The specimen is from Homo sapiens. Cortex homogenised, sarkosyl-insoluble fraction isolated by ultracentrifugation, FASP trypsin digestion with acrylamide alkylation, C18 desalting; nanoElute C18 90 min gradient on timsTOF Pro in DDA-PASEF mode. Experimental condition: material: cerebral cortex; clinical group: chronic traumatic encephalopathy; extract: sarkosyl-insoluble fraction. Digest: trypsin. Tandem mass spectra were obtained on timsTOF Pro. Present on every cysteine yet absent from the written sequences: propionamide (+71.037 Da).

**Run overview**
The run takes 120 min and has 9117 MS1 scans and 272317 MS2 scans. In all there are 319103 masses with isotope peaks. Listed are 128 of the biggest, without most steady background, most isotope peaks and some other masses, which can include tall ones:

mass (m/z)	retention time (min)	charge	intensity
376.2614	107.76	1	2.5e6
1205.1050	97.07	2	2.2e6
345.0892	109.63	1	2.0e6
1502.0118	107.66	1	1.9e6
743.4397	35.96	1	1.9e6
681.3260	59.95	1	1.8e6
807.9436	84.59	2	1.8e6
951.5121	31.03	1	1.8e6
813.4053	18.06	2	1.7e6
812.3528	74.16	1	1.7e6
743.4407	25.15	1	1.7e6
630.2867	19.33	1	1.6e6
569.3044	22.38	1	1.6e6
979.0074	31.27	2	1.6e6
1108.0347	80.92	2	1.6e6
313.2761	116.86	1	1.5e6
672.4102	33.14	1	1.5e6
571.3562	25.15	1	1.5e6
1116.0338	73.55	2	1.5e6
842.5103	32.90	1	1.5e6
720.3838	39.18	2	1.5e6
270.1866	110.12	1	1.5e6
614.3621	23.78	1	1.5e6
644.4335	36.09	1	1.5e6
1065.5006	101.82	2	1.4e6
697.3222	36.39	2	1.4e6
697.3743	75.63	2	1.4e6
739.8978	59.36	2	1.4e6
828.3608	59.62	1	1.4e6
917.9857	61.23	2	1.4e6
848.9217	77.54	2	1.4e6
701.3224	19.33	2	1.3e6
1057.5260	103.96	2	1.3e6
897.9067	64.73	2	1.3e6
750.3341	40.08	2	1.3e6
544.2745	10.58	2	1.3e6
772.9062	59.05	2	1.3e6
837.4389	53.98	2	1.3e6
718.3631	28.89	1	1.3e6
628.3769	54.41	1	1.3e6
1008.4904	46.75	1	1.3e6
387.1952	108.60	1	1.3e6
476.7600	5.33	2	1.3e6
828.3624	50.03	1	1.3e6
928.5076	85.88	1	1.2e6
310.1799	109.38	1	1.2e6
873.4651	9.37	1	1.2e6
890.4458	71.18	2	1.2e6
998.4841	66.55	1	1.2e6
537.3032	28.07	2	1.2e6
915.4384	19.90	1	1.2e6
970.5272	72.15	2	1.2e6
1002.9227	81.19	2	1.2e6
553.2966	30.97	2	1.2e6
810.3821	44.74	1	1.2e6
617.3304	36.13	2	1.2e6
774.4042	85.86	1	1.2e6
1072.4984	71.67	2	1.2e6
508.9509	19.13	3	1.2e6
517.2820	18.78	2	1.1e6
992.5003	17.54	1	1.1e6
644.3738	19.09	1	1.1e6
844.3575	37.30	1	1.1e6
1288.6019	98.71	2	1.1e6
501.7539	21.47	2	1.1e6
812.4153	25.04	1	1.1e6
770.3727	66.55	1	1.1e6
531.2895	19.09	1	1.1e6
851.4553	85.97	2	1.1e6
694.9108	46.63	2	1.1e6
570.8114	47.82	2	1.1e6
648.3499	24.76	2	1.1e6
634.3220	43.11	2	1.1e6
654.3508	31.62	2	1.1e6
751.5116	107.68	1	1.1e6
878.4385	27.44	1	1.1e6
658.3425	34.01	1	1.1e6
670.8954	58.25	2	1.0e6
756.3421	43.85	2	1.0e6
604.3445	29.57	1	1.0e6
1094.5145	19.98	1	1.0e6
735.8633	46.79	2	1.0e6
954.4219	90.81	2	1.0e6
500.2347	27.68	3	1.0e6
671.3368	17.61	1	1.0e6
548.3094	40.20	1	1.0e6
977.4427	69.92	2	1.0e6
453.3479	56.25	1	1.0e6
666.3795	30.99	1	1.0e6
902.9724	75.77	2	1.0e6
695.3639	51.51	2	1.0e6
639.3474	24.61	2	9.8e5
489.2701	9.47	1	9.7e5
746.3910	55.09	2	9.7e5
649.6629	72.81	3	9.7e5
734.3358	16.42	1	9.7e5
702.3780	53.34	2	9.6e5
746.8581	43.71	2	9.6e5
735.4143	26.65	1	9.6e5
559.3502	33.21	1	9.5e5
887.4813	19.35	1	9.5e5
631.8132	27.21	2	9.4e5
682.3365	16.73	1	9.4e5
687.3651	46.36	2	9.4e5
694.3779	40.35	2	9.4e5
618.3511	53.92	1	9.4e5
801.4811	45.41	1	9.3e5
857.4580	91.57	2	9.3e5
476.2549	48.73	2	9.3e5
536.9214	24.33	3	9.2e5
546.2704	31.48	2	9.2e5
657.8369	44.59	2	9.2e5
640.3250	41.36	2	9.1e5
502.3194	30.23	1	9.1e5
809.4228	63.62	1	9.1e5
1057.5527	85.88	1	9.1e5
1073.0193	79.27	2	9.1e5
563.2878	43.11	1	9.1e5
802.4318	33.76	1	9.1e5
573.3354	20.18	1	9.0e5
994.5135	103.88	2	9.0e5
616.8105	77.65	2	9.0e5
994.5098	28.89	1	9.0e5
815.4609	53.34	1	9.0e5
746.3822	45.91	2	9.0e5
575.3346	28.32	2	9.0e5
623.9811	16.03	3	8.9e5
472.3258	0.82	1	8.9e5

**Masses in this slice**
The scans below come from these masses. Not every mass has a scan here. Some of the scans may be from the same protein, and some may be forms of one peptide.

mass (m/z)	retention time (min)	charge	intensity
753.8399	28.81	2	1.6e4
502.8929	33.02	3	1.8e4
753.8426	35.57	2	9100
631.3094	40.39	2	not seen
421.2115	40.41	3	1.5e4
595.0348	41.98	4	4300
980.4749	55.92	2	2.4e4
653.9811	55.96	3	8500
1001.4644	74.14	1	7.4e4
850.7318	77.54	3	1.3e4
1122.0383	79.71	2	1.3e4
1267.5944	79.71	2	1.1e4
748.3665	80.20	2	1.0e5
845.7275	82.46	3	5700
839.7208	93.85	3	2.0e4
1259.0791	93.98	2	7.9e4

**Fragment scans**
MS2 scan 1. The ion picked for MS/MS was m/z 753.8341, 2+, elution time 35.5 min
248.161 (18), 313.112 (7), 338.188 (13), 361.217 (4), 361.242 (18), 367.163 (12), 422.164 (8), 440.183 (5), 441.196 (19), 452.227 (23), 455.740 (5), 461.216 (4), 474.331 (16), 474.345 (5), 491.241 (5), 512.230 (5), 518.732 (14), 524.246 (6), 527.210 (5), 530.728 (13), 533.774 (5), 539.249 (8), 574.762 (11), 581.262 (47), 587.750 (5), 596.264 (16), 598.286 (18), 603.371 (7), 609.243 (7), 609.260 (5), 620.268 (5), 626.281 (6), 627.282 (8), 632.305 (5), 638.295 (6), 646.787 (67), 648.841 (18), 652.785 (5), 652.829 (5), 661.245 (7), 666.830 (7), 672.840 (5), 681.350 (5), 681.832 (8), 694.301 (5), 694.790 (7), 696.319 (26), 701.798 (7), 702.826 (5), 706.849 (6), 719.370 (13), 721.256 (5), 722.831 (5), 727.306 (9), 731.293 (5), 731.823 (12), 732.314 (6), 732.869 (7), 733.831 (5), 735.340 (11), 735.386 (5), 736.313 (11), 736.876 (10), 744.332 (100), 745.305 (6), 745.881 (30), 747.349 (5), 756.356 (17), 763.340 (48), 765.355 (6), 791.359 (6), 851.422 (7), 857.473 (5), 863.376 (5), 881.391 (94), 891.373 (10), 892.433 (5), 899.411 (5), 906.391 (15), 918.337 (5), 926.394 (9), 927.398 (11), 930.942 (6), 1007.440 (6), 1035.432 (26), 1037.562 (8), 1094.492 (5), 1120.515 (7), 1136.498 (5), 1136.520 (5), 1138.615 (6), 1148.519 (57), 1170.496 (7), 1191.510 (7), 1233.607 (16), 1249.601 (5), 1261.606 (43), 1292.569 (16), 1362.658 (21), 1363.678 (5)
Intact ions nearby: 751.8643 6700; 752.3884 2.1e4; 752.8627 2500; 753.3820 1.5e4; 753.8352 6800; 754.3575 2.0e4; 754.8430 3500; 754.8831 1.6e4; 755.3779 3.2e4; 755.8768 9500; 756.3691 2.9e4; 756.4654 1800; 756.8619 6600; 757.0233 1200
Potential peptides:
1. DVTN[-17.0265]NVHYENYR, 50%
2. DVTNN[-17.0265]VHYENYR, 20%
Localization is not certain.
Fragment ions under the best match: {"313.112": "int TN[-17.0265]N", "338.188": "y2", "441.196": "y6^2", "452.227": "y3", "527.210": "b5", "539.249": "y8-NH3^2", "581.262": "y4", "587.750": "y9-NH3^2", "596.264": "y9^2", "598.286": "a6", "609.243": "b6-NH3", "626.281": "b6", "646.787": "y10^2", "696.319": "y11^2", "727.306": "y5-NH3", "735.340": "a7", "744.332": "y5", "763.340": "b7", "863.376": "y6-H2O", "881.391": "y6", "926.394": "b8", "1094.492": "y8", "1191.510": "y9", "1292.569": "y10"}

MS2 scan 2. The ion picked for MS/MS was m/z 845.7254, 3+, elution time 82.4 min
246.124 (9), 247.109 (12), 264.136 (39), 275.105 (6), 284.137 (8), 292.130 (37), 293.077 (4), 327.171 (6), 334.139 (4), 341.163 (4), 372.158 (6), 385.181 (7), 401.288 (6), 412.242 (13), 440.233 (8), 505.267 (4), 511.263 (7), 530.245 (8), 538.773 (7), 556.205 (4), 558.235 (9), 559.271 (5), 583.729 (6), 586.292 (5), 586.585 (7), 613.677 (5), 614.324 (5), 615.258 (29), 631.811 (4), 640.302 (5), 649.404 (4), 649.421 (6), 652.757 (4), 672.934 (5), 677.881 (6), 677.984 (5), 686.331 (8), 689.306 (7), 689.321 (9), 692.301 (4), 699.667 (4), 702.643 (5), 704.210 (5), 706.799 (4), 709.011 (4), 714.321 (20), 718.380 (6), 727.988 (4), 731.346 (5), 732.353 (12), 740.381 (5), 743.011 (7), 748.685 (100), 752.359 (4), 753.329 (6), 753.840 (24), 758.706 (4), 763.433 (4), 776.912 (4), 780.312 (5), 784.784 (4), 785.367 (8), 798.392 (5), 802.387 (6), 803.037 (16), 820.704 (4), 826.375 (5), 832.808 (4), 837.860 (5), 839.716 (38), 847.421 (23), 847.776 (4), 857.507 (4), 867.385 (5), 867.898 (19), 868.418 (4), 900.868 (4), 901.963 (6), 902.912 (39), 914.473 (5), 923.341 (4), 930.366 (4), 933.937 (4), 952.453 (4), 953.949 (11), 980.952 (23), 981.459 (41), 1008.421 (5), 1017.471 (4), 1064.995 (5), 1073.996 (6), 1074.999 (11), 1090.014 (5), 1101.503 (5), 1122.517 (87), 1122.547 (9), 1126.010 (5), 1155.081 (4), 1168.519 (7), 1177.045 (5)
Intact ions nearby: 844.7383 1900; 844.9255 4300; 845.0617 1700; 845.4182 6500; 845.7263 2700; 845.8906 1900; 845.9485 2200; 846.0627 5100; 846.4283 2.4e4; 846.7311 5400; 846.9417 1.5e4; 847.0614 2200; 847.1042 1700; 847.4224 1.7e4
Potential peptides:
1. QYPWGVAEVEN[+0.9840]GEHCDFTILR, 40%
Fragment ions: {"264.136": "a2", "275.105": "b2-NH3", "292.130": "b2", "341.163": "int PWG", "372.158": "b3-NH3", "401.288": "y3", "511.263": "int PWGVA", "558.235": "b4-NH3", "615.258": "b5-NH3", "649.404": "y5", "714.321": "b6-NH3", "731.346": "b6", "748.685": "y19^3", "753.329": "y12^2", "785.367": "b7-NH3", "802.387": "b7", "803.037": "y20^3", "839.716": "precursor-H2O^3", "867.385": "y14^2", "902.912": "y15^2", "952.453": "y16^2", "980.952": "y17^2", "981.459": "y17^2 iso1", "1008.421": "b17-H2O^2", "1064.995": "y18-H2O^2", "1073.996": "y18^2", "1122.517": "y19^2"}

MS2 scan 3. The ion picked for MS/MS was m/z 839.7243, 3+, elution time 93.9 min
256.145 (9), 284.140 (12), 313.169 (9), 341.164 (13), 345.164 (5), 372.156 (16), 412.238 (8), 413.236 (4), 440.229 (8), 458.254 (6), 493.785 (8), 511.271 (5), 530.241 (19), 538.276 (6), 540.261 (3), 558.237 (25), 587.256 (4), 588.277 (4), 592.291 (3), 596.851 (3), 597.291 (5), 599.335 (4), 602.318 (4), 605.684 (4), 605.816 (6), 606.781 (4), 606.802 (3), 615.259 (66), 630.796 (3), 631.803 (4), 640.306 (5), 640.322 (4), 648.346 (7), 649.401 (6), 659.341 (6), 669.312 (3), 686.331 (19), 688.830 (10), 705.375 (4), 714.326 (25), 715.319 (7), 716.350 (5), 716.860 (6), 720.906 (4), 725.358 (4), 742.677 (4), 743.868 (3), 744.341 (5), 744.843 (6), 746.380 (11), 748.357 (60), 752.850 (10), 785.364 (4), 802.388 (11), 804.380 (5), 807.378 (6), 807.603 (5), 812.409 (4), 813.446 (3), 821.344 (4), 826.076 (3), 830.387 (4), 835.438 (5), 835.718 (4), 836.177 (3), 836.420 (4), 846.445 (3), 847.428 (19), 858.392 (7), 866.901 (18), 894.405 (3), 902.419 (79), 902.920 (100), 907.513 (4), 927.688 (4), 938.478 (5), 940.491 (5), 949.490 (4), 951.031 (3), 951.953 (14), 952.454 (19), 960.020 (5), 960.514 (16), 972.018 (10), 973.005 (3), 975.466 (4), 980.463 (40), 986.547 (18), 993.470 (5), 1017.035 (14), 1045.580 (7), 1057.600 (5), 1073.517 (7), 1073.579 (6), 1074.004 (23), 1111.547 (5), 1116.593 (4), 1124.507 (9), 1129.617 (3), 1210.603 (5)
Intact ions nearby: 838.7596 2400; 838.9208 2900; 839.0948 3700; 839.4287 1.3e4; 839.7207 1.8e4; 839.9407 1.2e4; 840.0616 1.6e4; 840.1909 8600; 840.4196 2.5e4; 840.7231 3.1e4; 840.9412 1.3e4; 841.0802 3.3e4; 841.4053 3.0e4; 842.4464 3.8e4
Potential peptides:
1. [-17.0265]-QYPWGVAEVENGEHCDFTILR, 99%
Fragment ions: {"341.164": "int PWG", "372.156": "b3", "440.229": "int PWGV", "511.271": "int PWGVA", "530.241": "a4", "538.276": "y8^2", "558.237": "b4", "615.259": "b5", "640.306": "int PWGVAE", "649.401": "y5", "686.331": "a6", "714.326": "b6", "744.341": "y12-NH3^2", "744.843": "y12-NH3^2 iso1", "748.357": "y19^3", "752.850": "y12^2", "785.364": "b7", "802.388": "y13^2", "858.392": "y14-NH3^2", "866.901": "y14^2", "902.419": "y15^2", "902.920": "y15^2 iso1", "938.478": "y7", "951.953": "y16^2", "952.454": "y16^2 iso1", "980.463": "y17^2", "1073.517": "y18^2", "1124.507": "b10-H2O"}

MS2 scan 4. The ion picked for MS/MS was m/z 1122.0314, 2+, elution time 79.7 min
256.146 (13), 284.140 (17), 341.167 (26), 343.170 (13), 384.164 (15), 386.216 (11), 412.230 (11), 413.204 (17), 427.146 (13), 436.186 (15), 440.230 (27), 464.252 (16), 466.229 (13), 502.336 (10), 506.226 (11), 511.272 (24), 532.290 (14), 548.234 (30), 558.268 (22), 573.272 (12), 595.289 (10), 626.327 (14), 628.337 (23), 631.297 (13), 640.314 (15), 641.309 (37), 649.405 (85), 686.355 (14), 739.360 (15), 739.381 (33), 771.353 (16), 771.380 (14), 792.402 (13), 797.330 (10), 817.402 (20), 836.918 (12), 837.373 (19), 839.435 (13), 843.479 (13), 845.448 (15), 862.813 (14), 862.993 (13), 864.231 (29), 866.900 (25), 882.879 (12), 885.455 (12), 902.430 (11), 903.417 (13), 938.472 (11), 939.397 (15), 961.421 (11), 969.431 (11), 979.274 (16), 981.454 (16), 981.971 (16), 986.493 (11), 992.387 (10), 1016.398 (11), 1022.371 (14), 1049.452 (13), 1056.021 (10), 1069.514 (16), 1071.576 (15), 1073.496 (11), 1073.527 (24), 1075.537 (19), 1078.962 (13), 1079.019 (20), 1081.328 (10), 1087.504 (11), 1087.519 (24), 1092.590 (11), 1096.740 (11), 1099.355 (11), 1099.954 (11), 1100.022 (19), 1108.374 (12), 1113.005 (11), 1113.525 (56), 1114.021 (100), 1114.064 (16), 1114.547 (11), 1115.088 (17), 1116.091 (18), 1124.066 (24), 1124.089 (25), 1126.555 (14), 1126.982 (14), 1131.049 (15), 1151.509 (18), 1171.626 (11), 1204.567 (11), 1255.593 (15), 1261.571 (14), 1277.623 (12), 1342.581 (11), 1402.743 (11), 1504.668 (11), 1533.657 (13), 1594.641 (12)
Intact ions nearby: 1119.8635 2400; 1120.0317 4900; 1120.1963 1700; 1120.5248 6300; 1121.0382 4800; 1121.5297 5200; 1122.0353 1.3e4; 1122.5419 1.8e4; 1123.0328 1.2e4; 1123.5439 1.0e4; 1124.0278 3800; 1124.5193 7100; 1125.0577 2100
Compared with scan 3, this peptide measures about 274.10 Da lighter. The peaks in common include scan 3's y5, y7, y14^2, y15^2 and y18^2. Moved by the same mass: scan 3's b4 to 284.140 (b2 here), b6 to 440.230 (b4 here), b7 to 511.272 (b5 here).
Potential peptides:
1. PWGVAEVENGEHCDFTILR, 99%
Fragment ions: {"256.146": "a2", "284.140": "b2", "341.167": "b3", "440.230": "b4", "502.336": "y4", "511.272": "b5", "631.297": "y10^2", "640.314": "b6", "649.405": "y5", "739.381": "b7", "866.900": "y14^2", "902.430": "y15^2", "938.472": "y7", "969.431": "b17-H2O^2", "1073.496": "y18^2", "1075.537": "y8", "1113.005": "precursor-H2O^2", "1113.525": "precursor-NH3^2", "1114.021": "precursor-NH3^2 iso1", "1151.509": "b11-NH3", "1204.567": "y9", "1504.668": "y12", "1594.641": "b14"}

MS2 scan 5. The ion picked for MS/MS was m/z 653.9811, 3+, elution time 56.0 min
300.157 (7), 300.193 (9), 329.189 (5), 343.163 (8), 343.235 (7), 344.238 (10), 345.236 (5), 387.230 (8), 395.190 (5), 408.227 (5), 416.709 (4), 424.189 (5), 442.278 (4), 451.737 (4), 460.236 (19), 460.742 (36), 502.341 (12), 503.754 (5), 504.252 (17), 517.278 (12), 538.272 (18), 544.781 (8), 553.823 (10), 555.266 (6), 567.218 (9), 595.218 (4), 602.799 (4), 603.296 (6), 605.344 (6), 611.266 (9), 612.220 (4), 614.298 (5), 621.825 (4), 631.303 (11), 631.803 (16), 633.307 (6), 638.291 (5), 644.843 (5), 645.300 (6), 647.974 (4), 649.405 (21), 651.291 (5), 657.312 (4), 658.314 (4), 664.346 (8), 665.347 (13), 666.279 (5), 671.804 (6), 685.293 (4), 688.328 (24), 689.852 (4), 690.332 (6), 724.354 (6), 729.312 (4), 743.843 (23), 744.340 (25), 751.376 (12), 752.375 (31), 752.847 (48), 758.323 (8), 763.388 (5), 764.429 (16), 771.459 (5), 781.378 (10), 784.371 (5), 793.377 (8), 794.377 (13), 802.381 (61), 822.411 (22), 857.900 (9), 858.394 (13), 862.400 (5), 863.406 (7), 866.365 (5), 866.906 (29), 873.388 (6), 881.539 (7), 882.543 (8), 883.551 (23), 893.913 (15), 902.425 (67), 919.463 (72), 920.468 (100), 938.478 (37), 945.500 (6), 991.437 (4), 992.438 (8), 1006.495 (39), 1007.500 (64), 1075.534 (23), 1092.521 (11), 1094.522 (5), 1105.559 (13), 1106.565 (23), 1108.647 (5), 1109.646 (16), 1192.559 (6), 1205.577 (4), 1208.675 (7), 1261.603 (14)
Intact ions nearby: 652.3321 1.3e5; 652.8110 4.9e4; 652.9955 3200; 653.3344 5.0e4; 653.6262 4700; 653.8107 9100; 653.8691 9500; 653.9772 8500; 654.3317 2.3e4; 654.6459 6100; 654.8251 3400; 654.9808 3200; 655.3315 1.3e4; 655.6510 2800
Against scan 4, the neutral mass is about 283.13 Da lighter. Recurring here: that scan's y4, y5, y7, y8, y10^2, y14^2 and y15^2.
Potential peptides:
1. GVAEVENGEHCDFTILR, 99%
Fragment ions: {"300.157": "int VAE", "343.163": "int VEN", "460.742": "y7-H2O^2", "502.341": "y4", "538.272": "y8^2", "602.799": "y9^2", "603.296": "y9^2 iso1", "631.303": "y10^2", "631.803": "y10^2 iso1", "647.974": "precursor-H2O^3", "649.405": "y5", "688.328": "y11^2", "743.843": "y12-H2O^2", "744.340": "y12-NH3^2", "752.847": "y12^2", "764.429": "y6", "793.377": "y13-H2O^2", "802.381": "y13^2", "857.900": "y14-H2O^2", "858.394": "y14-NH3^2", "866.906": "y14^2", "893.913": "y15-NH3^2", "902.425": "y15^2", "920.468": "y7-H2O", "938.478": "y7", "1075.534": "y8", "1261.603": "y10"}

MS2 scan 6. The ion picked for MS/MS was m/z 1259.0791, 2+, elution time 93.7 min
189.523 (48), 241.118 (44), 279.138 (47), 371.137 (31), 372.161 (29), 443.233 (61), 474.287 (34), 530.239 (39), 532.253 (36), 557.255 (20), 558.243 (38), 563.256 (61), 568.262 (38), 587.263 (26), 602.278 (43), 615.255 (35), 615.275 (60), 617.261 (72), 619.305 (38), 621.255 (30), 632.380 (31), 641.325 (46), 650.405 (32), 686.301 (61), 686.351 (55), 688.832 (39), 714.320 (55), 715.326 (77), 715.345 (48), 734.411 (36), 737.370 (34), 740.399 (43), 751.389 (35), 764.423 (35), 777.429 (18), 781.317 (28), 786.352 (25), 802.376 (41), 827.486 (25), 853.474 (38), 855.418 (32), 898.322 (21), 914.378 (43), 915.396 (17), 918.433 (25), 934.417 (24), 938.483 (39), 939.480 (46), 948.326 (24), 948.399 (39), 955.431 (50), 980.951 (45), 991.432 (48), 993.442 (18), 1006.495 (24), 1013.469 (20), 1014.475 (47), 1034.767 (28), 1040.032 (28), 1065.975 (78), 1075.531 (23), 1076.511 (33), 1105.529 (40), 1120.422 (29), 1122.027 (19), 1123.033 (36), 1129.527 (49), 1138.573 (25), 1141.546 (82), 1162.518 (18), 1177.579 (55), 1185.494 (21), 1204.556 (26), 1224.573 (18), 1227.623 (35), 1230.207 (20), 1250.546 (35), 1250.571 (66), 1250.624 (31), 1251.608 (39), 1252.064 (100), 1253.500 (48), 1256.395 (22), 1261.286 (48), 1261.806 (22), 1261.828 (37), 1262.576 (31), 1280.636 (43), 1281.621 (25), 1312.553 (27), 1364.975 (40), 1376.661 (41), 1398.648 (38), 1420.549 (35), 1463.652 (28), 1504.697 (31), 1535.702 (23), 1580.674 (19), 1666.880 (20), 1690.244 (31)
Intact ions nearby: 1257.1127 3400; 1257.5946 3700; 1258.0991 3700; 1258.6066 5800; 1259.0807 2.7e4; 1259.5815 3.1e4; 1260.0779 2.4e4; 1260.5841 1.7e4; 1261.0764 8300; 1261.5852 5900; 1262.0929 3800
Same neutral mass as scan 3, at another charge and at about the same time. Shared peaks include scan 3's b3, b4, b5, b6, y7 and y13^2.
Potential peptides:
1. [-17.0265]-QYPWGVAEVENGEHCDFTILR, 90%
Fragment ions: {"372.161": "b3", "530.239": "a4", "558.243": "b4", "587.263": "a5", "615.255": "b5", "632.380": "y5-NH3", "714.320": "b6", "764.423": "y6", "802.376": "y13^2", "938.483": "y7", "939.480": "y7 iso1", "1013.469": "b9", "1075.531": "y8", "1122.027": "y19^2", "1204.556": "y9", "1250.571": "precursor-NH3^2", "1504.697": "y12"}

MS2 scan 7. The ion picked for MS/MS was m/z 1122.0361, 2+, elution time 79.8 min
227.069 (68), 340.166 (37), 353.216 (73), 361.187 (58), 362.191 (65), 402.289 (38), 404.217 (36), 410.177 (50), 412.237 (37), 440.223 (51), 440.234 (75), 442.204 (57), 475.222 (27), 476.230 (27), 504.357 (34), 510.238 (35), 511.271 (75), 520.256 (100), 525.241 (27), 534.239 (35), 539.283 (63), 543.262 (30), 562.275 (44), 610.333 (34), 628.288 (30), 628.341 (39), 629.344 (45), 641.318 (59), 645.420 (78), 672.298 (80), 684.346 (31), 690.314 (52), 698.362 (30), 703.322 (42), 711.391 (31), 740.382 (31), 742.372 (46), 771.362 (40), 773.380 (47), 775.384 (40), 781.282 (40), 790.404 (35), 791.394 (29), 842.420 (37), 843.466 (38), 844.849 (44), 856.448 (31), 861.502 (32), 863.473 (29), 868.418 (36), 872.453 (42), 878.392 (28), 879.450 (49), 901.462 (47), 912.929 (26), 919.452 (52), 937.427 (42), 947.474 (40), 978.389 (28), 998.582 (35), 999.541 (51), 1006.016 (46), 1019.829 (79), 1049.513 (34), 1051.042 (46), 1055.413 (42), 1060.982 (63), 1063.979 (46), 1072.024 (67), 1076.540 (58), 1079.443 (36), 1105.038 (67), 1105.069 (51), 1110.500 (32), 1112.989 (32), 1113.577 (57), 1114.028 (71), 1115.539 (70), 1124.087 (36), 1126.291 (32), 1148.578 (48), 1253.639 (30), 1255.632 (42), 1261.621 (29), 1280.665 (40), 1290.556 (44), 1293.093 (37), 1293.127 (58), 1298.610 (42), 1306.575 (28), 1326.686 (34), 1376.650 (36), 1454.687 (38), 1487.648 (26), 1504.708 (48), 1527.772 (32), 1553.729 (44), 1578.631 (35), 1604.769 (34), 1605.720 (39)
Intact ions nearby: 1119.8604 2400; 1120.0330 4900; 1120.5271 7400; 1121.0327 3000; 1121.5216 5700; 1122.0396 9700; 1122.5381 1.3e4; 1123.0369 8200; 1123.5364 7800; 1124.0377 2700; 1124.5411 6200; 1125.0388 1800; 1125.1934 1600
Potential peptides:
1. PWGVAEVENGEHCDFTILR, 40%
Fragment ions: {"412.237": "a4", "440.234": "b4", "511.271": "b5", "868.418": "b8", "1261.621": "y10", "1487.648": "y12-NH3", "1504.708": "y12"}

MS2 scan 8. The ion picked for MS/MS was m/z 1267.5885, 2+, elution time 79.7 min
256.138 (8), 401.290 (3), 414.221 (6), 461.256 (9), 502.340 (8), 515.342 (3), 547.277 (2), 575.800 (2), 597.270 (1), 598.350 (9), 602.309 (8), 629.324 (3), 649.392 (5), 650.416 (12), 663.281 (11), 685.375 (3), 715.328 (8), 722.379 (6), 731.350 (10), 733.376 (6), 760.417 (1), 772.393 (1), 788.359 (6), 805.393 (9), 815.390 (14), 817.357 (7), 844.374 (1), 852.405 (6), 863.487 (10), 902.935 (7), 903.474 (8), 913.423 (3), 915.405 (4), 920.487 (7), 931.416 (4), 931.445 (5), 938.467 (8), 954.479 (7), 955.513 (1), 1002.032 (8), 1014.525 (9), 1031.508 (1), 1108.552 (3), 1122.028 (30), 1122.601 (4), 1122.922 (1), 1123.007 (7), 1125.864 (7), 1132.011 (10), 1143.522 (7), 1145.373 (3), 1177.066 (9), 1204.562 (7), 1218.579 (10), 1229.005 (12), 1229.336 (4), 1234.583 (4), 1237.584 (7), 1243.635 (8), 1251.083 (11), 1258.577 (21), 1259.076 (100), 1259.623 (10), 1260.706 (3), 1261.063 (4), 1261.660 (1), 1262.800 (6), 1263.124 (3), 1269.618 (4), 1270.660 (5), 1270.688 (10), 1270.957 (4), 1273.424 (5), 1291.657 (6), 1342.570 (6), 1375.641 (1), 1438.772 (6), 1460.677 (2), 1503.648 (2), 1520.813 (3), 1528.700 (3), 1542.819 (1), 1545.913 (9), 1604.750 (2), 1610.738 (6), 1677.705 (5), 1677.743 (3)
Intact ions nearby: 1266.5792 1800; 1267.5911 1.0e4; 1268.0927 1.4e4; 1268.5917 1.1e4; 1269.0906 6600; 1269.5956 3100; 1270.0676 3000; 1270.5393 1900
Compared with scan 3, the neutral mass is about 17.01 Da heavier. Shared peaks include that scan's y5 and y7. Shifted by that mass: that scan's b6 to 731.350.
Potential peptides:
1. QYPWGVAEVENGEHCDFTILR, 90%
Fragment ions: {"401.290": "y3", "502.340": "y4", "649.392": "y5", "731.350": "b6", "913.423": "b8-H2O", "931.445": "b8", "938.467": "y7", "1122.028": "y19^2", "1204.562": "y9", "1258.577": "precursor-H2O^2", "1259.076": "precursor-NH3^2", "1375.641": "y11"}

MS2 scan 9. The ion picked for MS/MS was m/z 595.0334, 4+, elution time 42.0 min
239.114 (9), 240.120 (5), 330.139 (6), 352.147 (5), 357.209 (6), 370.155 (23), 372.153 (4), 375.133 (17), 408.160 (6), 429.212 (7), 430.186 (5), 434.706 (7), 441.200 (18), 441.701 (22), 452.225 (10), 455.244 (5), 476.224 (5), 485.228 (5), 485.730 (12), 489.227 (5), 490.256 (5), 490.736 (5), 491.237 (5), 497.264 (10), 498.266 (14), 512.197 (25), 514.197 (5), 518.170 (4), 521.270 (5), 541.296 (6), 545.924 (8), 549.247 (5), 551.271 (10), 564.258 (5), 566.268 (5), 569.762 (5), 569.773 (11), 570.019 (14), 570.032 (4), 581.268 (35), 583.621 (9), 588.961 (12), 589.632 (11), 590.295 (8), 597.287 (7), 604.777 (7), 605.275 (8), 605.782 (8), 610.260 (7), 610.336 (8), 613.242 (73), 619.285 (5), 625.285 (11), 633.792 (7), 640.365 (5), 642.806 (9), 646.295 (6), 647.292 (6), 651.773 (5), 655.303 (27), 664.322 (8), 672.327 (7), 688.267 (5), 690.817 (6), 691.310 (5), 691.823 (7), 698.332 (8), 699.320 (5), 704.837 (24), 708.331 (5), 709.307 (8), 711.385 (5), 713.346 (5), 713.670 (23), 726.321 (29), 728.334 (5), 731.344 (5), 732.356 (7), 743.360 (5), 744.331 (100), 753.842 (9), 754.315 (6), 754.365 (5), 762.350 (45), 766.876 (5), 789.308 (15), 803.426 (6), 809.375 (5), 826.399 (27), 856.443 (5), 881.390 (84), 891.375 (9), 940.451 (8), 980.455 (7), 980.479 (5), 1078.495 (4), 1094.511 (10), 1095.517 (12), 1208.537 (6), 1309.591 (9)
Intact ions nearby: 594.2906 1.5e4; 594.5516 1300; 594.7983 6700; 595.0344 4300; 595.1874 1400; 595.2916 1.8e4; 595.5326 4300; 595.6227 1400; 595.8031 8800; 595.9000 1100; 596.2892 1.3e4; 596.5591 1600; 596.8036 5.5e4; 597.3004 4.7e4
Potential peptides:
1. THMQDLKDVTNNVHYENYR, 99%
Fragment ions: {"239.114": "b2", "330.139": "int TNN", "352.147": "b3-H2O", "370.155": "b3", "375.133": "int MQD", "429.212": "int VTNN", "441.200": "y6^2", "452.225": "y3", "476.224": "b8-H2O^2", "485.228": "b8^2", "490.736": "y7^2", "491.237": "y7^2 iso1", "512.197": "int HMQD", "551.271": "y13^3", "569.773": "y18^4", "570.019": "y18^4 iso1", "581.268": "y4", "588.961": "y14^3", "604.777": "y9^2", "605.275": "y9^2 iso1", "613.242": "b5", "633.792": "b11-NH3^2", "646.295": "y10-H2O^2", "655.303": "y10^2", "690.817": "b12-NH3^2", "698.332": "a6", "699.320": "b12^2", "704.837": "y11^2", "709.307": "b6-NH3", "713.670": "y17^3", "726.321": "b6", "744.331": "y5", "753.842": "y12-NH3^2", "762.350": "y12^2", "826.399": "y13^2", "881.390": "y6", "940.451": "y15^2", "980.455": "y7", "1094.511": "y8", "1095.517": "y8 iso1", "1208.537": "y9", "1309.591": "y10"}

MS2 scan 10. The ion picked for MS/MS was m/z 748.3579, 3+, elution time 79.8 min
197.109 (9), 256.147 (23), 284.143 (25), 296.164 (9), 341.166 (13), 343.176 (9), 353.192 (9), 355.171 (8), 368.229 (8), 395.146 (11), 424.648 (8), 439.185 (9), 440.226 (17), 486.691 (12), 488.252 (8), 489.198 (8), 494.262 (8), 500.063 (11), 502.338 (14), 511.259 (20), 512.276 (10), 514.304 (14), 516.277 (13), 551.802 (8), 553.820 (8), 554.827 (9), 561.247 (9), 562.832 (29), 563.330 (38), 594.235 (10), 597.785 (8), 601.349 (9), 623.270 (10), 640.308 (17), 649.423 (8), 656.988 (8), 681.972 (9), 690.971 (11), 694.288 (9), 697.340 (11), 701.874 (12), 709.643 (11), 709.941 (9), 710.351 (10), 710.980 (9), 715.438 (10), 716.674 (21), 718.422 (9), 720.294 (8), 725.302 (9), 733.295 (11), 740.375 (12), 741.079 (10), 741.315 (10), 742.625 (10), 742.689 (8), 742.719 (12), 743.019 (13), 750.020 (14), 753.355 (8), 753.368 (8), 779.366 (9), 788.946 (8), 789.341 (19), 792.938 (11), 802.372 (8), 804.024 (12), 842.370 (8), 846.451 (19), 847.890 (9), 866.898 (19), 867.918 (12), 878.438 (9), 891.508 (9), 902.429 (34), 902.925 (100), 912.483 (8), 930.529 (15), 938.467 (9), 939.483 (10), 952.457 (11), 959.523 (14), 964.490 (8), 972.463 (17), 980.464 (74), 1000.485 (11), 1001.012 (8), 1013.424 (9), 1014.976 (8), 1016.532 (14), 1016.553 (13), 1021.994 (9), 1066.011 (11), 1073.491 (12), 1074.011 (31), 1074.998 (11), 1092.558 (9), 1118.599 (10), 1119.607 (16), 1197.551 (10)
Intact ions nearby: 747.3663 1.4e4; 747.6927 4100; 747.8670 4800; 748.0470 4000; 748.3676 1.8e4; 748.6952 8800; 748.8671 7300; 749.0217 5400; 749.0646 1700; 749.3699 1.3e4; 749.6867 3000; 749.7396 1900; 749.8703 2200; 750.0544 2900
Same neutral mass as scan 4, in a different charge state and at about the same time. Shared peaks include scan 4's b3, b4, b6, y4, y7, y14^2, y15^2 and y18^2.
Potential peptides:
1. PWGVAEVENGEHCDFTILR, 90%
Fragment ions: {"256.147": "a2", "284.143": "b2", "341.166": "b3", "343.176": "int WGV", "440.226": "b4", "502.338": "y4", "511.259": "b5", "640.308": "b6", "742.689": "precursor-NH3^3", "743.019": "precursor-NH3^3 iso1", "802.372": "y13^2", "866.898": "y14^2", "902.429": "y15^2", "938.467": "y7", "980.464": "y17^2", "1073.491": "y18^2"}

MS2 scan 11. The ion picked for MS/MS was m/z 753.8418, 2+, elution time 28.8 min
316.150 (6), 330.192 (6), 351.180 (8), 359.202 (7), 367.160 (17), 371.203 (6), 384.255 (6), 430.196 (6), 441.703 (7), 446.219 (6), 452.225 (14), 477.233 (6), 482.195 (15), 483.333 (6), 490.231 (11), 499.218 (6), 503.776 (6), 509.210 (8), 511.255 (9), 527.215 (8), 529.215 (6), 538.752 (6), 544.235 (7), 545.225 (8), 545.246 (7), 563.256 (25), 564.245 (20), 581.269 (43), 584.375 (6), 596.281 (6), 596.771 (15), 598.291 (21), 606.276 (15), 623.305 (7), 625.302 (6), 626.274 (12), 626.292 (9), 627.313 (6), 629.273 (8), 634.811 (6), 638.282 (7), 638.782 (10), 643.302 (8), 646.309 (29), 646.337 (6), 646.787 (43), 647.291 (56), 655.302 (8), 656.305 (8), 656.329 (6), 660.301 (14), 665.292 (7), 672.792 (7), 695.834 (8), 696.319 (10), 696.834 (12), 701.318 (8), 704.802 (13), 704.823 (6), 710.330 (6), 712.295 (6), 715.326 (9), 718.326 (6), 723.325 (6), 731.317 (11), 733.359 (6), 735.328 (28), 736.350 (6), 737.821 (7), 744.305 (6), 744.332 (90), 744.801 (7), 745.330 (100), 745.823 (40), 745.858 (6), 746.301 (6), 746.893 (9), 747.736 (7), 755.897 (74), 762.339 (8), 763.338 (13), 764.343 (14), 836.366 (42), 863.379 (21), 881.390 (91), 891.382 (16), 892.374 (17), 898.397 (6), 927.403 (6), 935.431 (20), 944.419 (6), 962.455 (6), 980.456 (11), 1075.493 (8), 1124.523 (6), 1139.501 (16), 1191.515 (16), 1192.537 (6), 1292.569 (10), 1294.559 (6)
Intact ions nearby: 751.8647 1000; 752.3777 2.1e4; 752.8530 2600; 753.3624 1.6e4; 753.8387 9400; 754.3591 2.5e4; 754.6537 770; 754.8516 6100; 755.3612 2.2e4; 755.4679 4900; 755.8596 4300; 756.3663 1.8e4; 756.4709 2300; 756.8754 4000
Against scan 9, the neutral mass is about 870.44 Da lighter. The peaks in common include scan 9's y3, y4, y5, y6 and y7.
Potential peptides:
1. DVTNN[-17.0265]VHYENYR, 55%
2. DVTN[-17.0265]NVHYENYR, 15%
Localization is not certain.
Fragment ions under the best match: {"316.150": "b3", "430.196": "b4", "452.225": "y3", "499.218": "a5", "527.215": "b5", "563.256": "y4-H2O", "564.245": "y4-NH3", "581.269": "y4", "626.274": "b6", "638.282": "y10-NH3^2", "638.782": "y10-NH3^2 iso1", "646.787": "y10^2", "647.291": "y10^2 iso1", "696.319": "y11^2", "744.332": "y5", "745.330": "precursor-NH3^2", "746.301": "b7-NH3", "763.338": "b7", "863.379": "y6-H2O", "881.390": "y6", "962.455": "y7-H2O", "980.456": "y7", "1191.515": "y9", "1292.569": "y10"}

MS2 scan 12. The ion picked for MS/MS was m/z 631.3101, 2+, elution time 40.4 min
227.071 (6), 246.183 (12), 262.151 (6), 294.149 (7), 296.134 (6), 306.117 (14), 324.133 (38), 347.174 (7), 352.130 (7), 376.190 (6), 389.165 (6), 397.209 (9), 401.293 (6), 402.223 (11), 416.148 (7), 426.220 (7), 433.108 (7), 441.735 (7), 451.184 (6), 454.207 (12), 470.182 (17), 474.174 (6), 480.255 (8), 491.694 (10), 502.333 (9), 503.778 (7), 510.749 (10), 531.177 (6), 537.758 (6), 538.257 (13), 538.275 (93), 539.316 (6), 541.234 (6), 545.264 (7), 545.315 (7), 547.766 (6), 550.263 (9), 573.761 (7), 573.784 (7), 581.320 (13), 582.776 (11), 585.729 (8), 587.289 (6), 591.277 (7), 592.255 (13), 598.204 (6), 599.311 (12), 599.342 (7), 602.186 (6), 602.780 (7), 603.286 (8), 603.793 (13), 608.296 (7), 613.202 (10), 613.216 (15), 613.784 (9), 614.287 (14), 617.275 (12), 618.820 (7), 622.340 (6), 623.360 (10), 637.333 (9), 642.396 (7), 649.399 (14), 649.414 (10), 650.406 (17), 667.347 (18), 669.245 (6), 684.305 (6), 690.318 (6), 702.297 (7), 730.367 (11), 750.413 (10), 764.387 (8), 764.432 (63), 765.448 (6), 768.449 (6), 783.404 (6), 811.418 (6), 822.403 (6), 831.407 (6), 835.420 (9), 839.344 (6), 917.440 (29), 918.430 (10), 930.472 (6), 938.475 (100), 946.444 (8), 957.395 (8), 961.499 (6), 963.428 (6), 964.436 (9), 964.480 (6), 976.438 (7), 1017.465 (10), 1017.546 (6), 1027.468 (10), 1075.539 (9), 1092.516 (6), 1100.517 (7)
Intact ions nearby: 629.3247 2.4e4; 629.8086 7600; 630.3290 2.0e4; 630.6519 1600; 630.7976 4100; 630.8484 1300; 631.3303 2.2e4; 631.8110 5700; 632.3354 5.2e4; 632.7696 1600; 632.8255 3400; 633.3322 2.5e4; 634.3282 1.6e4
Relative to scan 5, the neutral mass is about 698.32 Da lighter. Shared peaks include scan 5's y4, y5, y6, y7, y8 and y8^2.
Potential peptides:
1. GEHCDFTILR, 99%
Fragment ions: {"296.134": "a3", "306.117": "b3-H2O", "324.133": "b3", "401.293": "y3", "502.333": "y4", "538.275": "y8^2", "613.202": "b5", "649.399": "y5", "764.432": "y6", "938.475": "y7", "1075.539": "y8"}

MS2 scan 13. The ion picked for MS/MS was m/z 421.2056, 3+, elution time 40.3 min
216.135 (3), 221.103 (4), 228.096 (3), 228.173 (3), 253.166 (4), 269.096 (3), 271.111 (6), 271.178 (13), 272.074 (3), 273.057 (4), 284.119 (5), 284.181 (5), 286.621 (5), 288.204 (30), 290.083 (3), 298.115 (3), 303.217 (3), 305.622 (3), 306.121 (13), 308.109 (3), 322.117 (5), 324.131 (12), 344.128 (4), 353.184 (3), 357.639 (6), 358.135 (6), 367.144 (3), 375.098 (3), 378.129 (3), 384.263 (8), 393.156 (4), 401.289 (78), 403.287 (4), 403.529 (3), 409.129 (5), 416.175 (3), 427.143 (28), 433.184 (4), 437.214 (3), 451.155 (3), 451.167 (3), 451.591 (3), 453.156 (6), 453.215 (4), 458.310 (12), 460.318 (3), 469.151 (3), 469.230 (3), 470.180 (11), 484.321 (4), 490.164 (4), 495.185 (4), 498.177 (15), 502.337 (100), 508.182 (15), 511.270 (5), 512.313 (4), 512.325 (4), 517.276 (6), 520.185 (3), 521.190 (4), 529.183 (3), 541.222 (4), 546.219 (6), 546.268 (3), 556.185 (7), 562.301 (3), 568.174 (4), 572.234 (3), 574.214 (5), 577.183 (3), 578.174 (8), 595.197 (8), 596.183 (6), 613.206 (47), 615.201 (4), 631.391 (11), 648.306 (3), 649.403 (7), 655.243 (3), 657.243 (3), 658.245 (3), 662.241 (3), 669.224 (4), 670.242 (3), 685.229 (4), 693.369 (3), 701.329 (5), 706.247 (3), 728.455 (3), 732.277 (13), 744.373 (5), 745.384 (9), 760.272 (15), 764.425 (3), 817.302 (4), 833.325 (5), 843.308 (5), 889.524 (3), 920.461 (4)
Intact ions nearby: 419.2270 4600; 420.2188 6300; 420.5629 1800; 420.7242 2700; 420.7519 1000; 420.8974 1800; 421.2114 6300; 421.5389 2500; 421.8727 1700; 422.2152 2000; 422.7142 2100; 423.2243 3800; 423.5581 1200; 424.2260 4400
Same neutral mass as scan 12, in a different charge state and at about the same time. Recurring here: that scan's b3, b5, y3, y4, y5 and y6.
Potential peptides:
1. GEHCDFTILR, 99%
Fragment ions: {"271.178": "y2-NH3", "288.204": "y2", "290.083": "int CD", "306.121": "b3-H2O", "324.131": "b3", "384.263": "y3-NH3", "401.289": "y3", "427.143": "int HCD", "470.180": "a4", "484.321": "y4-H2O", "498.177": "b4", "502.337": "y4", "556.185": "int EHCD", "595.197": "b5-H2O", "613.206": "b5", "631.391": "y5-H2O", "649.403": "y5", "732.277": "a6", "760.272": "b6", "764.425": "y6", "843.308": "b7-H2O", "920.461": "y7-H2O"}

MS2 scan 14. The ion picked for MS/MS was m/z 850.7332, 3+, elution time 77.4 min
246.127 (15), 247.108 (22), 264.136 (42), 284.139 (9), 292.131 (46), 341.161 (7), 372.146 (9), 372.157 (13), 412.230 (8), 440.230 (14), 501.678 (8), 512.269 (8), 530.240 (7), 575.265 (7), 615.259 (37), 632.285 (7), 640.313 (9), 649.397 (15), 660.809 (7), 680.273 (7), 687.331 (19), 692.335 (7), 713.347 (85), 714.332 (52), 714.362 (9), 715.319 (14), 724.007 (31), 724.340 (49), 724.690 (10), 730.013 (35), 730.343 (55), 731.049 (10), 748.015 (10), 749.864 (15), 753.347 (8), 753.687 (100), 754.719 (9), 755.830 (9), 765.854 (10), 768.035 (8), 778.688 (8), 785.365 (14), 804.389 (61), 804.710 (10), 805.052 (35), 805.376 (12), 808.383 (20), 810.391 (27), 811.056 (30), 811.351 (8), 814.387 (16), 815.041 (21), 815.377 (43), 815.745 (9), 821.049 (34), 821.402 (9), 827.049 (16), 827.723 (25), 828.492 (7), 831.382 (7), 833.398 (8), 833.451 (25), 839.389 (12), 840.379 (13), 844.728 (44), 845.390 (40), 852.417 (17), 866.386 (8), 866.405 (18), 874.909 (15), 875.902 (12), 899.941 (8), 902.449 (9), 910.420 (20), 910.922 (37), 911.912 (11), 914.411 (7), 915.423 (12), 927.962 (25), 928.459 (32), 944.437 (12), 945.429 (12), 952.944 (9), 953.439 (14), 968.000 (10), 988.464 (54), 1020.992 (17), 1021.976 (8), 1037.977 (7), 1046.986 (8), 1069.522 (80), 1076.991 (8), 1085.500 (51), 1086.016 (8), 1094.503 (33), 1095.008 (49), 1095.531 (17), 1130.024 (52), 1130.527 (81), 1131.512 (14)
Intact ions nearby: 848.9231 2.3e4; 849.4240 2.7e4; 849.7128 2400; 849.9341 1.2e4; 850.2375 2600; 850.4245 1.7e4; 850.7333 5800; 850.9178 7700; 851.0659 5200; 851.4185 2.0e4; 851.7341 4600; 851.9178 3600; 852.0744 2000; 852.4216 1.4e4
Potential peptides:
1. QYPWGVAEVENGEH[+15.9949]CDFTILR, 35%
Fragment ions: {"264.136": "a2", "292.131": "b2", "341.161": "int PWG", "372.157": "b3-NH3", "440.230": "int PWGV", "575.265": "b4", "615.259": "b5-NH3", "632.285": "b5", "640.313": "int PWGVAE", "649.397": "y5", "713.347": "b6-H2O", "714.332": "b6-NH3", "753.687": "y19^3", "785.365": "b7-NH3", "810.391": "y13^2", "844.728": "precursor-H2O^3", "866.386": "y14-NH3^2", "874.909": "y14^2", "910.420": "y15^2", "910.922": "y15^2 iso1", "914.411": "b8-NH3", "988.464": "y17^2", "1130.024": "y19^2", "1130.527": "y19^2 iso1"}

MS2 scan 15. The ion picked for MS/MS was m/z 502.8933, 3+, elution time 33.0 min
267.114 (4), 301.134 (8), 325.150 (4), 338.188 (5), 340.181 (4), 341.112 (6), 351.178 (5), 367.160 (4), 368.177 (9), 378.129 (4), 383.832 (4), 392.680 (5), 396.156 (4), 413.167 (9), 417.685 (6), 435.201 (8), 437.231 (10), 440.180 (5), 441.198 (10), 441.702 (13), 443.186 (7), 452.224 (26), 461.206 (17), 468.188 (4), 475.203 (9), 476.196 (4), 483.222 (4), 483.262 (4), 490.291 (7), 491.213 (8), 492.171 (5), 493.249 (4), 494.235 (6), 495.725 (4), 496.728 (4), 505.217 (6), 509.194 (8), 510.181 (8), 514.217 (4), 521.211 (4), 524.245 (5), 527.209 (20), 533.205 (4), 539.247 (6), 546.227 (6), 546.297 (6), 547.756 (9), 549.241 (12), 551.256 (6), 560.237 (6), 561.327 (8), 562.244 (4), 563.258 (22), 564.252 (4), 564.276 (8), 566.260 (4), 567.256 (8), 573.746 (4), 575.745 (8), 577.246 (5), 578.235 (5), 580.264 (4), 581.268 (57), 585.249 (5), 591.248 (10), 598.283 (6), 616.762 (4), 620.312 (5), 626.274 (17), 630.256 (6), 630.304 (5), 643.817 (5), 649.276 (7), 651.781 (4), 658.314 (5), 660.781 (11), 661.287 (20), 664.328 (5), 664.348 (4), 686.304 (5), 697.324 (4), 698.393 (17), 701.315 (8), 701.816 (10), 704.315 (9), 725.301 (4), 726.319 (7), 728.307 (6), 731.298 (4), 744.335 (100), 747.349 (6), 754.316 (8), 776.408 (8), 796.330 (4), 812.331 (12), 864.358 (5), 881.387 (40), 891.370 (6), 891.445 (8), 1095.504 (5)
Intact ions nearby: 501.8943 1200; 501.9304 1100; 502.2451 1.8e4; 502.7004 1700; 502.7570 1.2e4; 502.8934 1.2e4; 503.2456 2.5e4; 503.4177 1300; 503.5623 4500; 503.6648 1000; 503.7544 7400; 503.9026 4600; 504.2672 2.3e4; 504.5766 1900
Against scan 9, the neutral mass is about 870.45 Da lighter. The peaks in common include scan 9's y3, y4, y5, y6 and y6^2.
Potential peptides:
1. DVTN[-17.0265]NVHYENYR, 55%
2. DVTNN[-17.0265]VHYENYR, 15%
Localization is not certain.
Fragment ions under the best match: {"338.188": "y2", "351.178": "int NVH", "413.167": "b4", "435.201": "y3-NH3", "441.198": "y6^2", "452.224": "y3", "509.194": "b5-H2O", "510.181": "b5-NH3", "527.209": "b5", "539.247": "y8-NH3^2", "547.756": "y8^2", "563.258": "y4-H2O", "581.268": "y4", "585.249": "b10^2", "598.283": "a6", "626.274": "b6", "726.319": "y5-H2O", "744.335": "y5", "864.358": "y6-NH3", "881.387": "y6"}

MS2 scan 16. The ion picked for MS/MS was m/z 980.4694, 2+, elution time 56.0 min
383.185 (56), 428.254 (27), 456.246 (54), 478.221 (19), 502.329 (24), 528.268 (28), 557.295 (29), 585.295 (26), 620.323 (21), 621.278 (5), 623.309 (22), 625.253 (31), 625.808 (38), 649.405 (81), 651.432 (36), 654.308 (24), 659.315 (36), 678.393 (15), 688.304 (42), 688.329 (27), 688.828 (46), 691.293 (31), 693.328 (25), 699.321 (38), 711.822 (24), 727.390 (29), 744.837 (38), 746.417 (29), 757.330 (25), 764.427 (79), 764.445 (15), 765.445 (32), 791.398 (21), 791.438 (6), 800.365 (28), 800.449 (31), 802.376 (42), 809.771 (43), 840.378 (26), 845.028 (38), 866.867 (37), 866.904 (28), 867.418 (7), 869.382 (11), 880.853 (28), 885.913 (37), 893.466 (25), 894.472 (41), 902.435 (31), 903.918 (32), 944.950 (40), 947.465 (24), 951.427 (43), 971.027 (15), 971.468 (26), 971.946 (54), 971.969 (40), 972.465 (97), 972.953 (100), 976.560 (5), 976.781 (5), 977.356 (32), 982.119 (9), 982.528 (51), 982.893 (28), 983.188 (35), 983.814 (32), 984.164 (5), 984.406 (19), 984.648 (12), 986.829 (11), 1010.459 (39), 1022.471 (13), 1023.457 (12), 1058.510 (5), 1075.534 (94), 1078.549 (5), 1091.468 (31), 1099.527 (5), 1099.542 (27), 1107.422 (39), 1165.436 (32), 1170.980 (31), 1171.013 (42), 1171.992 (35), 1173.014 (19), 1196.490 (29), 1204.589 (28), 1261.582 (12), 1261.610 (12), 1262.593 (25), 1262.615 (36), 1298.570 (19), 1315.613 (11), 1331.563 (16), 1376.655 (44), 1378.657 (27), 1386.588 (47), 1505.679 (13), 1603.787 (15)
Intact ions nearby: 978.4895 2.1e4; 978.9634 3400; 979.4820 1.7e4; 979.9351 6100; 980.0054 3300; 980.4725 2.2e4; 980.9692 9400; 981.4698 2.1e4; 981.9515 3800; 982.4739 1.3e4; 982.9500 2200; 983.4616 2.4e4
Same neutral mass as scan 5, in a different charge state and at about the same time. Shared peaks include that scan's y5, y6, y8, y10, y11^2, y13^2, y14^2 and y15^2.
Potential peptides:
1. GVAEVENGEHCDFTILR, 99%
Fragment ions: {"428.254": "a5", "456.246": "b5", "502.329": "y4", "557.295": "a6", "585.295": "b6", "649.405": "y5", "688.329": "y11^2", "688.828": "y11^2 iso1", "699.321": "b7", "746.417": "y6-H2O", "764.427": "y6", "802.376": "y13^2", "866.904": "y14^2", "902.435": "y15^2", "971.468": "precursor-H2O^2", "971.946": "precursor-NH3^2", "971.969": "precursor-H2O^2 iso1", "1022.471": "b10", "1058.510": "y8-NH3", "1075.534": "y8", "1196.490": "b11", "1204.589": "y9", "1261.610": "y10"}

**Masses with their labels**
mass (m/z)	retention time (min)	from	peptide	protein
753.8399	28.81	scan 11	DVTNN[-17.0265]VHYENYR (uncertain)	SEPTIN7, if the peptide is right
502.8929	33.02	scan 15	DVTN[-17.0265]NVHYENYR (uncertain)	SEPTIN7, if the peptide is right
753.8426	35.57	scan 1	DVTN[-17.0265]NVHYENYR (uncertain)	SEPTIN7, if the peptide is right
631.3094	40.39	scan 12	GEHCDFTILR	SEPTIN7
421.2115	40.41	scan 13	GEHCDFTILR	SEPTIN7
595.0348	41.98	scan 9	THMQDLKDVTNNVHYENYR	SEPTIN7
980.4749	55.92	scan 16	GVAEVENGEHCDFTILR	SEPTIN7
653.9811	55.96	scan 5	GVAEVENGEHCDFTILR	SEPTIN7
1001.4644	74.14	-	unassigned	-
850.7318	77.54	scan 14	QYPWGVAEVENGEH[+15.9949]CDFTILR (only a guess)	SEPTIN7, if the peptide is right
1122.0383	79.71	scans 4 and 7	PWGVAEVENGEHCDFTILR	SEPTIN7
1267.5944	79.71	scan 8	QYPWGVAEVENGEHCDFTILR	SEPTIN7
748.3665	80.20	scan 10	PWGVAEVENGEHCDFTILR	SEPTIN7
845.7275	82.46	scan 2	QYPWGVAEVEN[+0.9840]GEHCDFTILR (only a guess)	SEPTIN7, if the peptide is right
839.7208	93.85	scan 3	[-17.0265]-QYPWGVAEVENGEHCDFTILR	SEPTIN7
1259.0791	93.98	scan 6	[-17.0265]-QYPWGVAEVENGEHCDFTILR	SEPTIN7

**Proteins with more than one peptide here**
- Scans 3, 4, 5, 6, 8, 9, 10, 12, 13 and 16: 5 peptides of Septin-7 (SEPTIN7, Q16181). These scans cover residues 266-286 and 292-310 of its 437 residues. Scans 1, 2, 7, 11, 14 and 15 may belong here too.